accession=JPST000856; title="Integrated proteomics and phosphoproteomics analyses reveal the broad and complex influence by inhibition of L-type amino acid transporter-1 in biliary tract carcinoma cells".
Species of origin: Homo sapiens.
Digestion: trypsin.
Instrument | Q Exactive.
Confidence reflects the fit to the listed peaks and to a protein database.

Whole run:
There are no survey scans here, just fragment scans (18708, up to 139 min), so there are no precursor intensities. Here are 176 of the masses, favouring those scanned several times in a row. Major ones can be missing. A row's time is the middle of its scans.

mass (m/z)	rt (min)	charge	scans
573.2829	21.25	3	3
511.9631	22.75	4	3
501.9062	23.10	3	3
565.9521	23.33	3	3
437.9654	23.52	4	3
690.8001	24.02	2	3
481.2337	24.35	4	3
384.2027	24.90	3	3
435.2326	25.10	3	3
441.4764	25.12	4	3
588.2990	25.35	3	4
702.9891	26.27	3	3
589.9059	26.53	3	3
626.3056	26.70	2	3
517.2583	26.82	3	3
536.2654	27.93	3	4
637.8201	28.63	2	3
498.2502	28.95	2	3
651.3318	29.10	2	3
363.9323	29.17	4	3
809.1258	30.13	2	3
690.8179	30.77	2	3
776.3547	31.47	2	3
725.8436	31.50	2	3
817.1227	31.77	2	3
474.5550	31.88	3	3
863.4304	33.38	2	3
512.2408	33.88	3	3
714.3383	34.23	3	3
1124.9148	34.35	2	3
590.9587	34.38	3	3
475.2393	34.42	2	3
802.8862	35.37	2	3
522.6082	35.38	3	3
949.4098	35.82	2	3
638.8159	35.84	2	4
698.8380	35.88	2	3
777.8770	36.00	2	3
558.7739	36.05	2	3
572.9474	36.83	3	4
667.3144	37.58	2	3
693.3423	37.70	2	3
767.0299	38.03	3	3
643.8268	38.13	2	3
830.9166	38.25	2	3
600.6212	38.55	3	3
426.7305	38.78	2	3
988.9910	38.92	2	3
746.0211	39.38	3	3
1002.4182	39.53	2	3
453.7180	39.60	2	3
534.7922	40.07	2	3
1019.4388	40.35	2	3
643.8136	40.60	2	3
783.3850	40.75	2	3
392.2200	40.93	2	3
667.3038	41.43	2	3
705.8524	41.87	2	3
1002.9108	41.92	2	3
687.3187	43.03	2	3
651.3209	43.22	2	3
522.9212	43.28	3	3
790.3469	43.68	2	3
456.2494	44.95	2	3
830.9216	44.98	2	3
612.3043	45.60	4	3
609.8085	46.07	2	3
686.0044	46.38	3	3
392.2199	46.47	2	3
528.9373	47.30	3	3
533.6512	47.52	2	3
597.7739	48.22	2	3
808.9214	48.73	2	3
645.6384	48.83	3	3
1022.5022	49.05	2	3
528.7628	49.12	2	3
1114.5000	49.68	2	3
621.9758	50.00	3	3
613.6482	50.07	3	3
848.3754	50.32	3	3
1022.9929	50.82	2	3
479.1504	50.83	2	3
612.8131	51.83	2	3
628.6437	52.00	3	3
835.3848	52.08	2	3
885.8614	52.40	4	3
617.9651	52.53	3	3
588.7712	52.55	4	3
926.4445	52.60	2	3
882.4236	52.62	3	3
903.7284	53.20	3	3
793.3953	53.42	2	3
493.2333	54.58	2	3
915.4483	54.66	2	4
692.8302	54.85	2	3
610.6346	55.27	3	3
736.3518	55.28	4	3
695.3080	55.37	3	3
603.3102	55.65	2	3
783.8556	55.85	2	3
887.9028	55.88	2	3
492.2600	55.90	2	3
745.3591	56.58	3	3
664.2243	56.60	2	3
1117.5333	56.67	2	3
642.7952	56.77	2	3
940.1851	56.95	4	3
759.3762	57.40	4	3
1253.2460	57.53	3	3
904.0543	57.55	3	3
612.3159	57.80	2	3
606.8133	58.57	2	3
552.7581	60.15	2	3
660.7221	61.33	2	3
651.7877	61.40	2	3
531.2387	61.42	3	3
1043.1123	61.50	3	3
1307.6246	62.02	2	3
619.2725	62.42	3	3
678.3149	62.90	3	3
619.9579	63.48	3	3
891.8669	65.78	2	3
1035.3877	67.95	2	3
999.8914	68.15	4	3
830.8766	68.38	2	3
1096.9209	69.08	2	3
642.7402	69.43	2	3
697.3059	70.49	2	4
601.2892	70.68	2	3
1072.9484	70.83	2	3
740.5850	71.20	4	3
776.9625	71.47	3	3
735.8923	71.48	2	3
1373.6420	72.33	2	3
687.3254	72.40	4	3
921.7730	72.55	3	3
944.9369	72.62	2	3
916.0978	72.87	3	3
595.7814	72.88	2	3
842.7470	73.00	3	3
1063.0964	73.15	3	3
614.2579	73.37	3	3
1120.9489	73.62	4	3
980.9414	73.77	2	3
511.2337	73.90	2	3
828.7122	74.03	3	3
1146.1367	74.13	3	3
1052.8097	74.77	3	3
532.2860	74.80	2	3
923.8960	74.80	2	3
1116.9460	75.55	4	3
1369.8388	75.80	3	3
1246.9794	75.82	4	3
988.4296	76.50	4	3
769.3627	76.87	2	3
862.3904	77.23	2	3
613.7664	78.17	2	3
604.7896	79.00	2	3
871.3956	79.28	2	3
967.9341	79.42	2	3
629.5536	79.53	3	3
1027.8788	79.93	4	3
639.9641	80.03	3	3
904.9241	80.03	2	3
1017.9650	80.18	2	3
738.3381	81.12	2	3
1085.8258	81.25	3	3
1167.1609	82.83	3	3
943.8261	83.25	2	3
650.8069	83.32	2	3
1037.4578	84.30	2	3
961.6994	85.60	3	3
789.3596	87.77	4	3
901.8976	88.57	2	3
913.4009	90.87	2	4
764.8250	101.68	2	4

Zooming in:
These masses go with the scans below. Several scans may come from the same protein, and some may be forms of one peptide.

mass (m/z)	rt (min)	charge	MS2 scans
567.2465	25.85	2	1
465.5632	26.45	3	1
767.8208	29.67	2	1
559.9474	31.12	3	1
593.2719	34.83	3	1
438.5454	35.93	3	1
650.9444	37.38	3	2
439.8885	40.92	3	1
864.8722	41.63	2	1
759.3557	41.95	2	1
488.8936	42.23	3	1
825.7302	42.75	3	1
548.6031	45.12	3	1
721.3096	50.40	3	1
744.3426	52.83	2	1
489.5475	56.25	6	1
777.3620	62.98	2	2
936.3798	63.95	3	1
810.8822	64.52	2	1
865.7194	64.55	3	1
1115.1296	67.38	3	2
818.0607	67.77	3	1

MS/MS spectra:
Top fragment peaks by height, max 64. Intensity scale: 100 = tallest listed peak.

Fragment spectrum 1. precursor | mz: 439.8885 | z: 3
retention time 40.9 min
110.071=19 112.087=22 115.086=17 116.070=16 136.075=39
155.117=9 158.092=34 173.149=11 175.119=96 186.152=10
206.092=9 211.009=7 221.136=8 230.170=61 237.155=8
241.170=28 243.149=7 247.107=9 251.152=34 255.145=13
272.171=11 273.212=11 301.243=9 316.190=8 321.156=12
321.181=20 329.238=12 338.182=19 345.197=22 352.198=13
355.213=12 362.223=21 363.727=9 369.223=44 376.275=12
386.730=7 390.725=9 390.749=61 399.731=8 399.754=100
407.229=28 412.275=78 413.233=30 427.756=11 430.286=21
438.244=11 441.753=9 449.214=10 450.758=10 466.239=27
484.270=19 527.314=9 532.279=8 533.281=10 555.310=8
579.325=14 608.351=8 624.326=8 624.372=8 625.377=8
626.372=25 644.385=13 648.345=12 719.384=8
Possible peptides:
#1 (+229.16)-DRAS(+79.97)LQYR	0.99
Peaks accounted for: 112.09 = immonium R-NH3 | 136.08 = immonium Y | 158.09 = y1-NH3 | 175.12 = y1 | 230.17 = intact tag | 251.15 = b2++ | 321.16 = y2-NH3 | 321.18 = b4-H3PO4++ | 338.18 = y2 | 345.20 = b1 | 407.23 = prec-H3PO4+++ | 438.24 = y7-H3PO4++ | 441.75 = b6-H3PO4++ | 449.21 = y3-NH3 | 466.24 = y3 | 484.27 = b2-NH3 | 555.31 = b3-NH3 | 579.33 = y4 | 648.35 = y5-H3PO4 | 719.38 = y6-H3PO4

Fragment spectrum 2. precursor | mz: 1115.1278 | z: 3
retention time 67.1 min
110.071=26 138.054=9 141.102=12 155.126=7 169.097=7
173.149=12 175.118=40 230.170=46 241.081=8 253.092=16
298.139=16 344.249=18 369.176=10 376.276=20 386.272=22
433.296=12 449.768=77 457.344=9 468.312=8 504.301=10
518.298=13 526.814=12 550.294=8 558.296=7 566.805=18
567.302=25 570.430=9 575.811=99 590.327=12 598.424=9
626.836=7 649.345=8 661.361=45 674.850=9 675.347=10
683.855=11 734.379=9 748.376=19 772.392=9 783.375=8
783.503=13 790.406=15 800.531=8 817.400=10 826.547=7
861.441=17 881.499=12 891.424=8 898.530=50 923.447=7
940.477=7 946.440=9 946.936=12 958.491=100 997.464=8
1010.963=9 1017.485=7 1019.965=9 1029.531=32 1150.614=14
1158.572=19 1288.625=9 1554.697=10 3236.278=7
Possible peptides:
#1 (+229.16)-RVIGQDHDFS(+79.97)ES(+79.97)S(+79.97)EEEAPAEASSGALR	0.99
Peaks accounted for: 110.07 = immonium H | 141.10 = AP-CO internal | 169.10 = AP internal | 175.12 = y1 | 230.17 = intact tag | 253.09 = DH internal | 298.14 = EAP internal | 369.18 = EAPA internal | 386.27 = b1 | 449.77 = b6++ | 457.34 = a2 | 468.31 = b2-NH3 | 518.30 = b7++ | 566.81 = b8-H2O++ | 567.30 = b8-NH3++ | 570.43 = a3 | 575.81 = b8++ | 590.33 = y6 | 598.42 = b3 | 649.35 = b9++ | 661.36 = y7 | 683.86 = b10-H3PO4++ | 748.38 = b11-H3PO4++ | 772.39 = y8-H2O | 783.50 = b5 | 790.41 = y8 | 861.44 = y9 | 881.50 = b6-NH3 | 898.53 = b6 | 940.48 = y10-H2O | 958.49 = y10 | 1029.53 = y11 | 1150.61 = b8 | 1158.57 = y12

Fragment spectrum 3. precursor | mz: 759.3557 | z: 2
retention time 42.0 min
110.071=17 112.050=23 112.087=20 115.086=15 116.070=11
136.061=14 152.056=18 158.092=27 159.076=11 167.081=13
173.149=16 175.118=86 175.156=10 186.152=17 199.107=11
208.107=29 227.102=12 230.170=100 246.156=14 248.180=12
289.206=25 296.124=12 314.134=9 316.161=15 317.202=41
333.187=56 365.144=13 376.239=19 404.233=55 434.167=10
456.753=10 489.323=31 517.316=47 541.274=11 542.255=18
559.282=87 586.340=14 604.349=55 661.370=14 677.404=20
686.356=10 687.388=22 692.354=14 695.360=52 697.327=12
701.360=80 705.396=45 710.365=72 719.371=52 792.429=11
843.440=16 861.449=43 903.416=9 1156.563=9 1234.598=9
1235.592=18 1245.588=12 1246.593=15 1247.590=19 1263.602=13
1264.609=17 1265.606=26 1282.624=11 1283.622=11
Possible peptides:
#1 (+229.16)-SSLSTSS(+79.97)PESAR	0.98
Peaks accounted for: 112.09 = immonium R-NH3 | 158.09 = y1-NH3 | 159.08 = SA internal | 175.12 = y1 | 199.11 = PE-CO internal | 227.10 = PE internal | 230.17 = intact tag | 246.16 = y2 | 289.21 = a1 | 296.12 = PES-H2O internal | 314.13 = PES internal | 316.16 = y3-NH3 | 317.20 = b1 | 333.19 = y3 | 376.24 = a2 | 404.23 = b2 | 489.32 = a3 | 517.32 = b3 | 541.27 = y5-H2O | 542.26 = y5-NH3 | 559.28 = y5 | 586.34 = b4-H2O | 604.35 = b4 | 677.40 = a5 | 687.39 = b5-H2O | 705.40 = b5 | 710.37 = prec-H3PO4++ | 792.43 = b6 | 861.45 = b7-H3PO4 | 903.42 = y9-H3PO4

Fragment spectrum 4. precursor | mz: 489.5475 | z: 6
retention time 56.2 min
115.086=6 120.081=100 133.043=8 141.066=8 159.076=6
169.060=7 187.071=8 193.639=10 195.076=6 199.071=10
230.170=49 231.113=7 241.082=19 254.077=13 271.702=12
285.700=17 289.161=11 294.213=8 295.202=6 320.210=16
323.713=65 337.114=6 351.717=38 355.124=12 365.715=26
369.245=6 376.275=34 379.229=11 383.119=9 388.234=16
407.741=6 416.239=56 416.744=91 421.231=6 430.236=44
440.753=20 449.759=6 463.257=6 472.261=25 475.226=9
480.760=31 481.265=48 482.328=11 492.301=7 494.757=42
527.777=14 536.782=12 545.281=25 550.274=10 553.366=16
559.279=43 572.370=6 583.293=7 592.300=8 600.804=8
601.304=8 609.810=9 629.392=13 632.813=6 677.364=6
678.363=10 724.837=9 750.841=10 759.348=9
Possible peptides:
#1 (+229.16)-RIAC(+57.02)EEEFS(+79.97)DS(+79.97)EEEGEGGRK(+229.16)	0.99
Peaks accounted for: 120.08 = immonium F | 133.04 = immonium C(cam) | 159.08 = EG-CO internal | 169.06 = EG-H2O internal | 187.07 = EG internal | 193.64 = b1++ | 230.17 = intact tag | 285.70 = b3++ | 295.20 = y3++ | 323.71 = y4++ | 365.72 = b4++ | 376.28 = y1 | 379.23 = y5-H2O++ | 388.23 = y5++ | 407.74 = y6-H2O++ | 416.74 = y6++ | 421.23 = b5-H2O++ | 430.24 = b5++ | 472.26 = y7-H2O++ | 481.27 = y7++ | 482.33 = b2-NH3 | 494.76 = b6++ | 536.78 = y8-H2O++ | 550.27 = b7-H2O++ | 553.37 = b3-NH3 | 559.28 = b7++ | 572.37 = y3-NH3 | 601.30 = y9-H2O++ | 629.39 = y4-NH3 | 632.81 = b8++ | 724.84 = b10-H3PO4++

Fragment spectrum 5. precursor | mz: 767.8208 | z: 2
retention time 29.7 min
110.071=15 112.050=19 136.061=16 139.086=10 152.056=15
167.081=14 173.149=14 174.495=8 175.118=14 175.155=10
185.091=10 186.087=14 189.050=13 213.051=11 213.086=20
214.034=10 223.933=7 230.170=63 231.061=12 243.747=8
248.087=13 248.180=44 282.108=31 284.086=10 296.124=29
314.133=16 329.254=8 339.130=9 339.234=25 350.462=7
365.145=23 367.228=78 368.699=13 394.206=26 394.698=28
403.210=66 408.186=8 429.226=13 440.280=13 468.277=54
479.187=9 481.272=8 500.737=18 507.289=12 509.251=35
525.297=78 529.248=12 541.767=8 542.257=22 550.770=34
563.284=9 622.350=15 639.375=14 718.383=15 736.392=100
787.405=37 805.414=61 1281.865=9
Possible peptides:
#1 (+229.16)-HTGPNS(+79.97)PDTAND	0.99
Peaks accounted for: 110.07 = immonium H | 185.09 = PD-CO internal | 186.09 = AN internal | 213.09 = PD internal | 230.17 = intact tag | 231.06 = y2-NH3 | 248.09 = y2 | 296.12 = PDT-H2O internal | 314.13 = PDT internal | 339.23 = a1 | 367.23 = b1 | 403.21 = b6-H3PO4++ | 440.28 = a2 | 468.28 = b2 | 507.29 = b3-H2O | 509.25 = b8-H3PO4++ | 525.30 = b3 | 622.35 = b4 | 718.38 = b5-H2O | 736.39 = b5 | 805.41 = b6-H3PO4

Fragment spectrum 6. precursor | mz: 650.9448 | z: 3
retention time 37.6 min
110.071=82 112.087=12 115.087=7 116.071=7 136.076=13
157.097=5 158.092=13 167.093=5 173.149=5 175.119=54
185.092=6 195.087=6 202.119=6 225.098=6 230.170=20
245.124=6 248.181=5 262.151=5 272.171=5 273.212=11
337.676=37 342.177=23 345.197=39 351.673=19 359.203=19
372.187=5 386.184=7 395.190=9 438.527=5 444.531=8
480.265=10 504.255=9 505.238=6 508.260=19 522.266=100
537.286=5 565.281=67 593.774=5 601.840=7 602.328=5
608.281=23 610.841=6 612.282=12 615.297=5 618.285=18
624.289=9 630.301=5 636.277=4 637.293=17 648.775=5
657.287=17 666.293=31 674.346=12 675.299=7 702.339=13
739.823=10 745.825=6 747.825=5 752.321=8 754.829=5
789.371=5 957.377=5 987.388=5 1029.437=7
Possible peptides:
#1 (+229.16)-DYGHSS(+79.97)SRDDYPSR	0.50
#2 (+229.16)-DYGHSSS(+79.97)RDDYPSR	0.45
Peaks accounted for (best match): 110.07 = immonium H | 112.09 = immonium R-NH3 | 136.08 = immonium Y | 157.10 = PS-CO internal | 158.09 = y1-NH3 | 167.09 = GH-CO internal | 175.12 = y1 | 185.09 = PS internal | 195.09 = GH internal | 225.10 = HS internal | 230.17 = intact tag | 245.12 = y2-NH3 | 262.15 = y2 | 342.18 = y3-NH3 | 345.20 = b1 | 351.67 = b4++ | 359.20 = y3 | 386.18 = b5-H2O++ | 395.19 = b5++ | 480.27 = a2 | 504.26 = y4-H2O | 505.24 = y4-NH3 | 508.26 = b2 | 522.27 = y4 | 537.29 = a3 | 565.28 = b3 | 618.29 = prec-H3PO4+++ | 637.29 = y5 | 666.29 = b10-H3PO4++ | 674.35 = a4 | 702.34 = b4 | 747.83 = b11-H3PO4++ | 752.32 = y6 | 754.83 = y13-H3PO4++ | 789.37 = b5

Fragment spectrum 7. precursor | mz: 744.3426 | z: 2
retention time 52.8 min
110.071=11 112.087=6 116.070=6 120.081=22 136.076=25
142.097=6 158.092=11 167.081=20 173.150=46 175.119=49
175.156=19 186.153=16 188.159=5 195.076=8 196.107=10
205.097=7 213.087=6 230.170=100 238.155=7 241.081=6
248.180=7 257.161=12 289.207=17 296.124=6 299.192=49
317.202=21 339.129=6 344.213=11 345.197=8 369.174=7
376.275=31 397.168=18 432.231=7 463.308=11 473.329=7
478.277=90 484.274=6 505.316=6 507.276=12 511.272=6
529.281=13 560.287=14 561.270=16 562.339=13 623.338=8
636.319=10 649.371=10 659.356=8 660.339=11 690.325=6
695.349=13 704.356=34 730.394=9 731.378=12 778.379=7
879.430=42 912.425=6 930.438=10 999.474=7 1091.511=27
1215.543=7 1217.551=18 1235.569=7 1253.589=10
Possible peptides:
#1 (+229.16)-S(+79.97)PDTANDGFVR	0.99
Peaks accounted for: 112.09 = immonium R-NH3 | 120.08 = immonium F | 158.09 = y1-NH3 | 175.12 = y1 | 230.17 = intact tag | 257.16 = y2-NH3 | 369.17 = a1 | 397.17 = b1 | 478.28 = y4 | 511.27 = b3-H3PO4 | 690.33 = y6-NH3 | 695.35 = prec-H3PO4++ | 778.38 = y7 | 879.43 = y8 | 912.43 = b7-H3PO4 | 1091.51 = y10

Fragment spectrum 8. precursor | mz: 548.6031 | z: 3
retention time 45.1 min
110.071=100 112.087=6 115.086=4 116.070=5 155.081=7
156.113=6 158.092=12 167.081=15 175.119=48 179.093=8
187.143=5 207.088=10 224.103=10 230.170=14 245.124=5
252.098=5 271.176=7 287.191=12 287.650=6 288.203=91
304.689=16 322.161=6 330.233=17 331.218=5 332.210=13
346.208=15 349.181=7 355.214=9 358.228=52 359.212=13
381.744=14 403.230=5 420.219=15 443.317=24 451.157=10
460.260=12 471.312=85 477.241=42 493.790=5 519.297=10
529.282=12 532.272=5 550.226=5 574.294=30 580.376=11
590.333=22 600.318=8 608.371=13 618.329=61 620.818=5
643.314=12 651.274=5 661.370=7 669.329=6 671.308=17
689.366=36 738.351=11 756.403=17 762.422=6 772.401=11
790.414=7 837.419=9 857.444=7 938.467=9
Possible peptides:
#1 (+229.16)-ETSAATLS(+79.97)PGASSR	0.90
Peaks accounted for: 112.09 = immonium R-NH3 | 158.09 = y1-NH3 | 175.12 = y1 | 230.17 = intact tag | 245.12 = y2-NH3 | 287.65 = y6++ | 322.16 = y7-H3PO4++ | 331.22 = a1 | 349.18 = y3 | 359.21 = b1 | 420.22 = y4 | 460.26 = b2 | 477.24 = y5 | 519.30 = a3 | 529.28 = b3-H2O | 574.29 = y6 | 590.33 = a4 | 600.32 = b4-H2O | 618.33 = b4 | 643.31 = y7-H3PO4 | 661.37 = a5 | 689.37 = b5 | 756.40 = y8-H3PO4 | 762.42 = a6 | 772.40 = b6-H2O | 790.41 = b6 | 857.44 = y9-H3PO4

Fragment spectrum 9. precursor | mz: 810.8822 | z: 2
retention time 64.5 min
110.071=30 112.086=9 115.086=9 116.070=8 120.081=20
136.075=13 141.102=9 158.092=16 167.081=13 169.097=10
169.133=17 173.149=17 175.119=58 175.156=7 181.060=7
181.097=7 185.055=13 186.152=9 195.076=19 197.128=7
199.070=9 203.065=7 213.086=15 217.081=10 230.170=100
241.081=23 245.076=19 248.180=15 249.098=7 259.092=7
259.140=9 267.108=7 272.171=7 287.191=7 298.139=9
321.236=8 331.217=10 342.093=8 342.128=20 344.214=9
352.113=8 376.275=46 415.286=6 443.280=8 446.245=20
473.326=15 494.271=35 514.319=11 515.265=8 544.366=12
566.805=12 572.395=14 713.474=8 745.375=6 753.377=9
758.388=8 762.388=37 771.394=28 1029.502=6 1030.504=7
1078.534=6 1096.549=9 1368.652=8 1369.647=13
Possible peptides:
#1 (+229.16)-TDS(+79.97)QTIGDFATR	0.85
Peaks accounted for: 112.09 = immonium R-NH3 | 120.08 = immonium F | 158.09 = y1-NH3 | 175.12 = y1 | 230.17 = intact tag | 259.14 = y2-NH3 | 331.22 = b1 | 446.25 = b2 | 494.27 = y4 | 515.27 = b3-H3PO4 | 762.39 = y7-NH3 | 1029.50 = b8-H3PO4 | 1030.50 = b8-H3PO4 iso1

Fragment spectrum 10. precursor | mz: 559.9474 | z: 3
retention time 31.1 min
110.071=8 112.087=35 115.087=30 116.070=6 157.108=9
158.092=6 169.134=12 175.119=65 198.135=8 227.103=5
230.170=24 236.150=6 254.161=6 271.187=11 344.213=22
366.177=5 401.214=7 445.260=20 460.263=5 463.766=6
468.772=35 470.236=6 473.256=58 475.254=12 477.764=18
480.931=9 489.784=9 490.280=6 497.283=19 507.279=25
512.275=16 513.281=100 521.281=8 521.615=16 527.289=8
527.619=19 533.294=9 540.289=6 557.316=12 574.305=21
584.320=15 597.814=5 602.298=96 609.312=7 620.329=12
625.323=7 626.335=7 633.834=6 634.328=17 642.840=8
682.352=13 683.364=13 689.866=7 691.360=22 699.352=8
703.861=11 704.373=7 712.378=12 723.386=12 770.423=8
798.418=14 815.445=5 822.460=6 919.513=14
Possible peptides:
#1 (+229.16)-NEEPVRS(+79.97)PERR	0.99
Peaks accounted for: 112.09 = immonium R-NH3 | 157.11 = y1-H2O | 158.09 = y1-NH3 | 175.12 = y1 | 230.17 = intact tag | 344.21 = b1 | 445.26 = a2 | 460.26 = y3 | 473.26 = b2 | 477.76 = b6++ | 489.78 = y8-H3PO4++ | 512.28 = b7-H3PO4++ | 527.29 = prec-H3PO4+++ | 540.29 = y4-NH3 | 557.32 = y4 | 574.31 = a3 | 602.30 = b3 | 625.32 = b9-H3PO4++ | 626.34 = y5-H3PO4 | 699.35 = b4 | 770.42 = a5 | 798.42 = b5

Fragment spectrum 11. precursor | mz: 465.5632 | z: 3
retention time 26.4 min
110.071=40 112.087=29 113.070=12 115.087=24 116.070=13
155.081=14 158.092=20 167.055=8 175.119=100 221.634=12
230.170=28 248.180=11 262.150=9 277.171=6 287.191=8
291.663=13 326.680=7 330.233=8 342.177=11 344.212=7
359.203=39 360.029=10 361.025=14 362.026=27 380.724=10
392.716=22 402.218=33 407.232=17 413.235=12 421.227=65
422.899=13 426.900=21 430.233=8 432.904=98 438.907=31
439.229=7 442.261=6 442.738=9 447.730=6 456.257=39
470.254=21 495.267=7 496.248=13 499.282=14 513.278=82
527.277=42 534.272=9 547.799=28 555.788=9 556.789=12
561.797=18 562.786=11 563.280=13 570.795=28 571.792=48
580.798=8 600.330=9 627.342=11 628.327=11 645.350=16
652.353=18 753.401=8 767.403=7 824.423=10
Possible peptides:
#1 (+229.16)-GGS(+79.97)GGTRGPPSR	0.99
Peaks accounted for: 112.09 = immonium R-NH3 | 155.08 = GP internal | 158.09 = y1-NH3 | 175.12 = y1 | 230.17 = intact tag | 262.15 = y2 | 287.19 = b1 | 326.68 = y6-NH3++ | 342.18 = y3-NH3 | 344.21 = b2 | 359.20 = y3 | 392.72 = b7-H3PO4++ | 413.24 = b3-H3PO4 | 421.23 = b8-H3PO4++ | 432.90 = prec-H3PO4+++ | 439.23 = y4-NH3 | 442.74 = y9++ | 456.26 = y4 | 470.25 = b4-H3PO4 | 495.27 = y5-H2O | 496.25 = y5-NH3 | 513.28 = y5 | 527.28 = b5-H3PO4 | 561.80 = b11-H3PO4++ | 628.33 = b6-H3PO4 | 652.35 = y6-NH3 | 753.40 = y7-NH3

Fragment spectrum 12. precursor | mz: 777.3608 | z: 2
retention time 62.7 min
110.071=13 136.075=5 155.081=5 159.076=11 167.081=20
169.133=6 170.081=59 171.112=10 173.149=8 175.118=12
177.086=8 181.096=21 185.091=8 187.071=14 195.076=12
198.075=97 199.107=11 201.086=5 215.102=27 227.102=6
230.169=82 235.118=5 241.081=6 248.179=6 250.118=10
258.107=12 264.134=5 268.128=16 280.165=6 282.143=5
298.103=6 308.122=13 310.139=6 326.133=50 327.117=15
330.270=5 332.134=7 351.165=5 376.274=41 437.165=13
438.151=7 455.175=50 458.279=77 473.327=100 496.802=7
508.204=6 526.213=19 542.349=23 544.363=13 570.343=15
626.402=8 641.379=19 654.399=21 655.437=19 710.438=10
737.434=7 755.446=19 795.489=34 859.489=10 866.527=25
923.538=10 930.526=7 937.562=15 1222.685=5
Possible peptides: no reliable match

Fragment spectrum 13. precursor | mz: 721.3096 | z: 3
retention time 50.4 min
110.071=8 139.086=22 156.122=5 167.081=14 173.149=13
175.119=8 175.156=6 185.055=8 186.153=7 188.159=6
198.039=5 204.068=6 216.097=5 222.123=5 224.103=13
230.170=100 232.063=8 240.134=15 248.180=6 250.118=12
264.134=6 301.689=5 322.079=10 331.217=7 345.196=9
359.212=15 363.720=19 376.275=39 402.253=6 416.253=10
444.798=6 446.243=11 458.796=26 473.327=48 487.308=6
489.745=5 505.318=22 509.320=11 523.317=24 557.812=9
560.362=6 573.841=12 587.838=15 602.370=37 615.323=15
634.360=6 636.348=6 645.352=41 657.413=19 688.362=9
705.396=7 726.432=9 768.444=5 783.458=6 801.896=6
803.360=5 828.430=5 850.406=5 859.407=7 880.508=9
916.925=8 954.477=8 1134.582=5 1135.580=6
Possible peptides: not identified

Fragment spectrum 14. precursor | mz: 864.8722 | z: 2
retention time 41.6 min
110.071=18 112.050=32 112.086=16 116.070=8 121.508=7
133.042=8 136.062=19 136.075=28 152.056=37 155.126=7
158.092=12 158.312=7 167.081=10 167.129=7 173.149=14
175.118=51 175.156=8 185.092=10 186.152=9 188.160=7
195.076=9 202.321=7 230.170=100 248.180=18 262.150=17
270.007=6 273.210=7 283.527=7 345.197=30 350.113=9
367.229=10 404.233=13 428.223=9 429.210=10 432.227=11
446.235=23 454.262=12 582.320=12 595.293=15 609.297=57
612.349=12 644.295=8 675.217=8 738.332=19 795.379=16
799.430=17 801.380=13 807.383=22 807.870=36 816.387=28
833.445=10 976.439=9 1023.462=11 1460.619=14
Possible peptides:
#1 (+229.16)-DSYS(+79.97)SRDYPSSR	0.50
#2 (+229.16)-DSYSS(+79.97)RDYPSSR	0.50
Peaks accounted for (best match): 112.09 = immonium R-NH3 | 136.08 = immonium Y | 158.09 = y1-NH3 | 175.12 = y1 | 230.17 = intact tag | 262.15 = y2 | 345.20 = b1 | 404.23 = a2 | 428.22 = y4-H2O | 429.21 = y4-NH3 | 432.23 = b2 | 446.24 = y4 | 595.29 = b3 | 609.30 = y5

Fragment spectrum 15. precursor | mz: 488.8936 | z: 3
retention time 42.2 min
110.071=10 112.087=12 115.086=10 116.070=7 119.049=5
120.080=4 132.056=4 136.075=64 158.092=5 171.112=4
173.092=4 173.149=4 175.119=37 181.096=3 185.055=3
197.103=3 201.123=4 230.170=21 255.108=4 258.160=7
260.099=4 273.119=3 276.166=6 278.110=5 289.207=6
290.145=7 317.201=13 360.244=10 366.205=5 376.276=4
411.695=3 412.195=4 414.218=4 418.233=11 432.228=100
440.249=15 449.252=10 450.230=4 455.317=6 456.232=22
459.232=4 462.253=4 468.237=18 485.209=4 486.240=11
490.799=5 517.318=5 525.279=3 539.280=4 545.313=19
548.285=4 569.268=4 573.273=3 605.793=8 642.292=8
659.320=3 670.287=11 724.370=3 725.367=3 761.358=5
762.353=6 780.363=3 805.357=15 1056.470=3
Possible peptides:
#1 (+229.16)-SDLYS(+79.97)SGRDR	0.90
#2 (+229.16)-SDLYSS(+79.97)GRDR	0.10
Peaks accounted for (best match): 112.09 = immonium R-NH3 | 136.08 = immonium Y | 158.09 = y1-NH3 | 175.12 = y1 | 230.17 = intact tag | 273.12 = y2-NH3 | 289.21 = a1 | 290.15 = y2 | 317.20 = b1 | 411.70 = y7-H3PO4++ | 414.22 = b2-H2O | 432.23 = b2 | 456.23 = prec-H3PO4+++ | 468.24 = y8-H3PO4++ | 486.24 = y4-NH3 | 517.32 = a3 | 539.28 = b8-H3PO4++ | 545.31 = b3 | 573.27 = y5-NH3 | 659.32 = y6-H3PO4

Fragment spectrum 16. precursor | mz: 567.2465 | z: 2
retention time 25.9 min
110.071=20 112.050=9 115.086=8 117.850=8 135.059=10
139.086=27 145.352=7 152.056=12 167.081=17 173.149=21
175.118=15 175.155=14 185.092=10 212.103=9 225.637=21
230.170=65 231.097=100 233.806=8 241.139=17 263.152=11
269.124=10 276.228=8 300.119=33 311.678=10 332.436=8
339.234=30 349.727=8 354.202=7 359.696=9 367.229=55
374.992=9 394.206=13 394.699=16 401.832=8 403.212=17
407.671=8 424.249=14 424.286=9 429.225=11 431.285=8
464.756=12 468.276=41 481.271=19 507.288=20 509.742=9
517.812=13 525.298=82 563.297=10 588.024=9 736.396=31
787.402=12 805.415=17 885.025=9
Compared with scan 5, this peptide measures about 401.15 Da lighter. Recurring here: that scan's b1, b2, b3 and b5.
Possible peptides:
#1 (+229.16)-HTGPNS(+79.97)PD	0.99
Peaks accounted for: 110.07 = immonium H | 212.10 = PN internal | 230.17 = intact tag | 231.10 = y2 | 269.12 = GPN internal | 300.12 = y3-H3PO4 | 311.68 = b4++ | 339.23 = a1 | 359.70 = b5-H2O++ | 367.23 = b1 | 403.21 = b6-H3PO4++ | 468.28 = b2 | 507.29 = b3-H2O | 525.30 = b3 | 736.40 = b5 | 805.42 = b6-H3PO4

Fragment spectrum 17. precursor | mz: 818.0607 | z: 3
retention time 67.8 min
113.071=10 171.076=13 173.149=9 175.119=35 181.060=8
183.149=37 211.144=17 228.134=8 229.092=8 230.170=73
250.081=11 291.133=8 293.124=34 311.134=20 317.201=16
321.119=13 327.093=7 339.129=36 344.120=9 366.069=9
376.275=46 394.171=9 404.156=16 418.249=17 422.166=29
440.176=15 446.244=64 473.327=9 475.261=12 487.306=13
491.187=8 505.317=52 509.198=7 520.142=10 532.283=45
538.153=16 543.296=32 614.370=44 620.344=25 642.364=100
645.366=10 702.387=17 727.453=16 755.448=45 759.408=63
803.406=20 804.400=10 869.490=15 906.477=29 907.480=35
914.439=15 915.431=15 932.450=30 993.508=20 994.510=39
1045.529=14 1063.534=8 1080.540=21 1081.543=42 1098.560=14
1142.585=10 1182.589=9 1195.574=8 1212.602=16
Possible peptides:
#1 (+229.16)-SEPVINNDNPLES(+79.97)NDEK(+229.16)	0.99
Peaks accounted for: 183.15 = PL-CO internal | 211.14 = PL internal | 228.13 = IN internal | 229.09 = NN internal | 230.17 = intact tag | 317.20 = b1 | 344.12 = NND internal | 376.28 = y1 | 418.25 = a2 | 446.24 = b2 | 487.31 = y2-H2O | 505.32 = y2 | 543.30 = b3 | 614.37 = a4 | 620.34 = y3 | 642.36 = b4 | 727.45 = a5 | 755.45 = b5 | 803.41 = y5-H3PO4 | 869.49 = b6 | 932.45 = y6-H3PO4 | 1045.53 = y7-H3PO4 | 1080.54 = b8-H2O | 1081.54 = b8-NH3 | 1098.56 = b8 | 1142.59 = y8-H3PO4 | 1195.57 = b9-NH3 | 1212.60 = b9

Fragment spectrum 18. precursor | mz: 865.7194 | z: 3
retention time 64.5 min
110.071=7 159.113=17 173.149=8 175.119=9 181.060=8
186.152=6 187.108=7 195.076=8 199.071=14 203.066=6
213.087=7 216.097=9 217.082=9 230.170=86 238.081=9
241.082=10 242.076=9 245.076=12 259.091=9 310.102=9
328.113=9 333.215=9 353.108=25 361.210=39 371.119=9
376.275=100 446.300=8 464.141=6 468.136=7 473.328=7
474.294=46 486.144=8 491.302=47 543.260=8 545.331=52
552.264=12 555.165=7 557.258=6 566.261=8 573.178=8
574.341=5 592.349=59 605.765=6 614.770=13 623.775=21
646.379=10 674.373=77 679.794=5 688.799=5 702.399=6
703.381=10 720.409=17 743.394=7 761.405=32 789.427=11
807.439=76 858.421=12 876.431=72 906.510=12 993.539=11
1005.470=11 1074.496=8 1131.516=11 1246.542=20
Possible peptides:
#1 (+229.16)-MLAESDES(+79.97)GDEESVSQTDK(+229.16)	0.99
Peaks accounted for: 159.11 = SV-CO internal | 187.11 = SV internal | 199.07 = ES-H2O internal | 203.07 = SD internal | 216.10 = SQ internal | 217.08 = ES internal | 230.17 = intact tag | 241.08 = EE-H2O internal | 245.08 = DE internal | 259.09 = EE internal | 333.22 = a1 | 361.21 = b1 | 376.28 = y1 | 446.30 = a2 | 474.29 = b2 | 491.30 = y2 | 545.33 = b3 | 574.34 = y3-H2O | 592.35 = y3 | 646.38 = a4 | 674.37 = b4 | 702.40 = y4-H2O | 703.38 = y4-NH3 | 720.41 = y4 | 743.39 = b5-H2O | 761.41 = b5 | 789.43 = y5-H2O | 807.44 = y5 | 858.42 = b6-H2O | 876.43 = b6 | 906.51 = y6 | 993.54 = y7 | 1005.47 = b7 | 1074.50 = b8-H3PO4 | 1131.52 = b9-H3PO4 | 1246.54 = b10-H3PO4

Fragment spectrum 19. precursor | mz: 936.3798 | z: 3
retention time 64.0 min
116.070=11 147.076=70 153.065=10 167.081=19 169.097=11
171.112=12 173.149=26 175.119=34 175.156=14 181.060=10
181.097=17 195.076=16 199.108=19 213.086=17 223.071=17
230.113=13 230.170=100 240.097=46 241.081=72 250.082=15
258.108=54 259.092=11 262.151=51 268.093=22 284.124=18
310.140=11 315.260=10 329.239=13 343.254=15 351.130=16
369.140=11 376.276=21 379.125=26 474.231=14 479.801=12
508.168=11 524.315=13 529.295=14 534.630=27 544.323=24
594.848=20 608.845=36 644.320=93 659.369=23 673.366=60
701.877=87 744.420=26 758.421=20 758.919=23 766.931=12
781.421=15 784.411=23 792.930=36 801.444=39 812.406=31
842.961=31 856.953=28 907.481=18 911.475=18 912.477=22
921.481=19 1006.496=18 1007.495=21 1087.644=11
Possible peptides:
#1 (+229.16)-LEK(+229.16)EEEEGIS(+79.97)QES(+79.97)S(+79.97)EEEQ	0.98
Peaks accounted for: 147.08 = y1 | 230.17 = intact tag | 258.11 = y2-H2O | 259.09 = y2-NH3 | 315.26 = a1 | 343.25 = b1 | 479.80 = b4++ | 544.32 = b5++ | 608.85 = b6++ | 673.37 = b7++ | 701.88 = b8++ | 758.42 = b9++ | 758.92 = b9++ iso1 | 792.93 = b10-H3PO4++ | 856.95 = b11-H3PO4++ | 921.48 = b12-H3PO4++ | 1087.64 = b5

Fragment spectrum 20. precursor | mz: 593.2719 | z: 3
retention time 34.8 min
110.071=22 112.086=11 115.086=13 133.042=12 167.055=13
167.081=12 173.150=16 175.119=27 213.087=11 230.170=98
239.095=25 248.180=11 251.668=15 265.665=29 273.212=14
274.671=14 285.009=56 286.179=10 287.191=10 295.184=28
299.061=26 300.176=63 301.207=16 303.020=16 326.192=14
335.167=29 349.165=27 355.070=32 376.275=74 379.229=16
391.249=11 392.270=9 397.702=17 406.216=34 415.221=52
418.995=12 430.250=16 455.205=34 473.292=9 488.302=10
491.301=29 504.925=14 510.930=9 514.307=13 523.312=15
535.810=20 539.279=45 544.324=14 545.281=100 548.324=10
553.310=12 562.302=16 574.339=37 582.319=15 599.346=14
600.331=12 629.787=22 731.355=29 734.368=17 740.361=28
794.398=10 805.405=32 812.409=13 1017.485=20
Possible peptides:
#1 (+229.16)-GSRS(+79.97)PDAC(+57.02)M(+15.99)DK(+229.16)	0.98
Peaks accounted for: 112.09 = immonium R-NH3 | 133.04 = immonium C(cam) | 230.17 = intact tag | 265.67 = b3++ | 287.19 = b1 | 300.18 = b4-H3PO4++ | 349.17 = b4++ | 376.28 = y1 | 406.22 = b6-H3PO4++ | 455.21 = b6++ | 473.29 = y2-H2O | 491.30 = y2 | 574.34 = y3-CH4SO | 599.35 = b4-H3PO4 | 734.37 = y4-CH4SO | 805.41 = y5-CH4SO | 1017.49 = y7-CH4SO

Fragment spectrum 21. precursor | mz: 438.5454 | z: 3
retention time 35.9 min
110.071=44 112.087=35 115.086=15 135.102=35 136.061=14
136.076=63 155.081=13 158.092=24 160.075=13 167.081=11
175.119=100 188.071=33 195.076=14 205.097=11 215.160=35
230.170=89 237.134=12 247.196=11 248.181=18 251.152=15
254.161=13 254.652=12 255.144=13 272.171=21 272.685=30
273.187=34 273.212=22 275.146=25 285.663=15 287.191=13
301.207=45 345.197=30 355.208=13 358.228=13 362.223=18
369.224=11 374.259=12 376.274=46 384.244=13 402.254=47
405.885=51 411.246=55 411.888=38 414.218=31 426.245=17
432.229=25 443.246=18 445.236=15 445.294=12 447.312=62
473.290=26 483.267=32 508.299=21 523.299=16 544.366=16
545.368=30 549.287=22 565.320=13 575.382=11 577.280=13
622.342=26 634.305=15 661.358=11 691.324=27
Possible peptides:
#1 (+229.16)-DS(+79.97)YGGPPRR	0.95
Peaks accounted for: 112.09 = immonium R-NH3 | 136.08 = immonium Y | 158.09 = y1-NH3 | 175.12 = y1 | 230.17 = intact tag | 254.65 = y4-NH3++ | 345.20 = b1 | 405.89 = prec-H3PO4+++ | 411.25 = y3-NH3 | 414.22 = b2-H3PO4 | 508.30 = y4-NH3 | 565.32 = y5-NH3 | 577.28 = b3-H3PO4 | 622.34 = y6-NH3 | 634.31 = b4-H3PO4 | 691.32 = b5-H3PO4

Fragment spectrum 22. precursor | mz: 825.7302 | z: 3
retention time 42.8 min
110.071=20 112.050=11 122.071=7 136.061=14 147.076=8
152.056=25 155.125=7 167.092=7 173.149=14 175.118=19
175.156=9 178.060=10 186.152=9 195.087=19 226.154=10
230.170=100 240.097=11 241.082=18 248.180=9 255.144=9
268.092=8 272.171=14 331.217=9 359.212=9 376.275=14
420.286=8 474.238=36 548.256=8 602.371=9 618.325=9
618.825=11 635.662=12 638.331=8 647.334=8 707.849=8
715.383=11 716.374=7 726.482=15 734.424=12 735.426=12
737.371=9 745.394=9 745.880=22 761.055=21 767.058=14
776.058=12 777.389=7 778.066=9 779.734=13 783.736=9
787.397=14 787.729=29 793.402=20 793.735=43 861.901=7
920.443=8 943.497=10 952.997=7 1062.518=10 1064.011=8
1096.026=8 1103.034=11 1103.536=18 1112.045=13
Possible peptides:
#1 (+229.16)-EDLQS(+79.97)SRDRDETPSSSK(+229.16)	0.35
#2 (+229.16)-EDLQSS(+79.97)RDRDETPSSSK(+229.16)	0.25
#3 (+229.16)-EDLQSSRDRDET(+79.97)PSSSK(+229.16)	0.25
Peaks accounted for (best match): 230.17 = intact tag | 331.22 = a1 | 359.21 = b1 | 376.28 = y1 | 474.24 = b2 | 618.33 = y9++ | 618.83 = y9++ iso1 | 715.38 = b4 | 734.42 = y5 | 1062.52 = y8-NH3

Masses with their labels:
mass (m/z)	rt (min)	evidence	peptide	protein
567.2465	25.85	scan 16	(+229.16)-HTGPNS(+79.97)PD	HNRNPH1 (or a close relative)
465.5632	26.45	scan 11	(+229.16)-GGS(+79.97)GGTRGPPSR	RBMX (or a close relative)
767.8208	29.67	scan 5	(+229.16)-HTGPNS(+79.97)PDTAND	HNRNPH1 (or a close relative)
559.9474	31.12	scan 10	(+229.16)-NEEPVRS(+79.97)PERR	SMARCC1
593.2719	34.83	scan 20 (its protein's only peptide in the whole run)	(+229.16)-GSRS(+79.97)PDAC(+57.02)M(+15.99)DK(+229.16)	BDP1 (rests on one peptide)
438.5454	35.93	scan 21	(+229.16)-DS(+79.97)YGGPPRR	RBMX (or a close relative)
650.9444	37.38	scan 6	(+229.16)-DYGHSS(+79.97)SRDDYPSR (site uncertain)	RBMX (or a close relative)
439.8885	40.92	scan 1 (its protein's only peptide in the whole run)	(+229.16)-DRAS(+79.97)LQYR	LEMD3 (rests on one peptide)
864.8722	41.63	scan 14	(+229.16)-DSYS(+79.97)SRDYPSSR (site uncertain)	RBMX (or a close relative)
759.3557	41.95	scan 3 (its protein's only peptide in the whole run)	(+229.16)-SSLSTSS(+79.97)PESAR	PACRGL (rests on one peptide)
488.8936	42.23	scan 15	(+229.16)-SDLYS(+79.97)SGRDR (site uncertain)	RBMX
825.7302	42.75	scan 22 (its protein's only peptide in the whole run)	(+229.16)-EDLQS(+79.97)SRDRDETPSSSK(+229.16) (site uncertain)	XK (rests on one peptide)
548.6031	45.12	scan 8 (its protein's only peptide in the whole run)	(+229.16)-ETSAATLS(+79.97)PGASSR	TEX264 (rests on one peptide)
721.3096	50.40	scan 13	unknown	-
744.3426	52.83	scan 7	(+229.16)-S(+79.97)PDTANDGFVR	HNRNPH1 (or a close relative)
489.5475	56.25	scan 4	(+229.16)-RIAC(+57.02)EEEFS(+79.97)DS(+79.97)EEEGEGGRK(+229.16)	HDAC1
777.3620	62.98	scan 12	unknown	-
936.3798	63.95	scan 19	(+229.16)-LEK(+229.16)EEEEGIS(+79.97)QES(+79.97)S(+79.97)EEEQ	HMGA1
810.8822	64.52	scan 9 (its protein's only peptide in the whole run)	(+229.16)-TDS(+79.97)QTIGDFATR	GAB1 (rests on one peptide)
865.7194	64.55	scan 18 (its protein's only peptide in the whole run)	(+229.16)-MLAESDES(+79.97)GDEESVSQTDK(+229.16)	OSBP (rests on one peptide)
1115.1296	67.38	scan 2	(+229.16)-RVIGQDHDFS(+79.97)ES(+79.97)S(+79.97)EEEAPAEASSGALR	SP100
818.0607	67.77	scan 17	(+229.16)-SEPVINNDNPLES(+79.97)NDEK(+229.16)	SP100

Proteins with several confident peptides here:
- Scans 2 and 17: 2 peptides of Nuclear autoantigen Sp-100 (SP100, P23497). These scans cover residues 350-366 and 398-424 of its 879 residues.
- Scans 5, 7 and 16: 3 peptides of Heterogeneous nuclear ribonucleoprotein H (HNRNPH1, P31943). These scans cover residues 99-114 of its 449 residues. Each could also come from a close relative.
- Scans 6, 11, 14, 15 and 21: 5 peptides of RNA-binding motif protein, X chromosome (RBMX, P38159). These scans cover residues 114-125, 188-196, 218-229, 245-258 and 332-341 of its 391 residues. 4 of the peptides could also come from a close relative.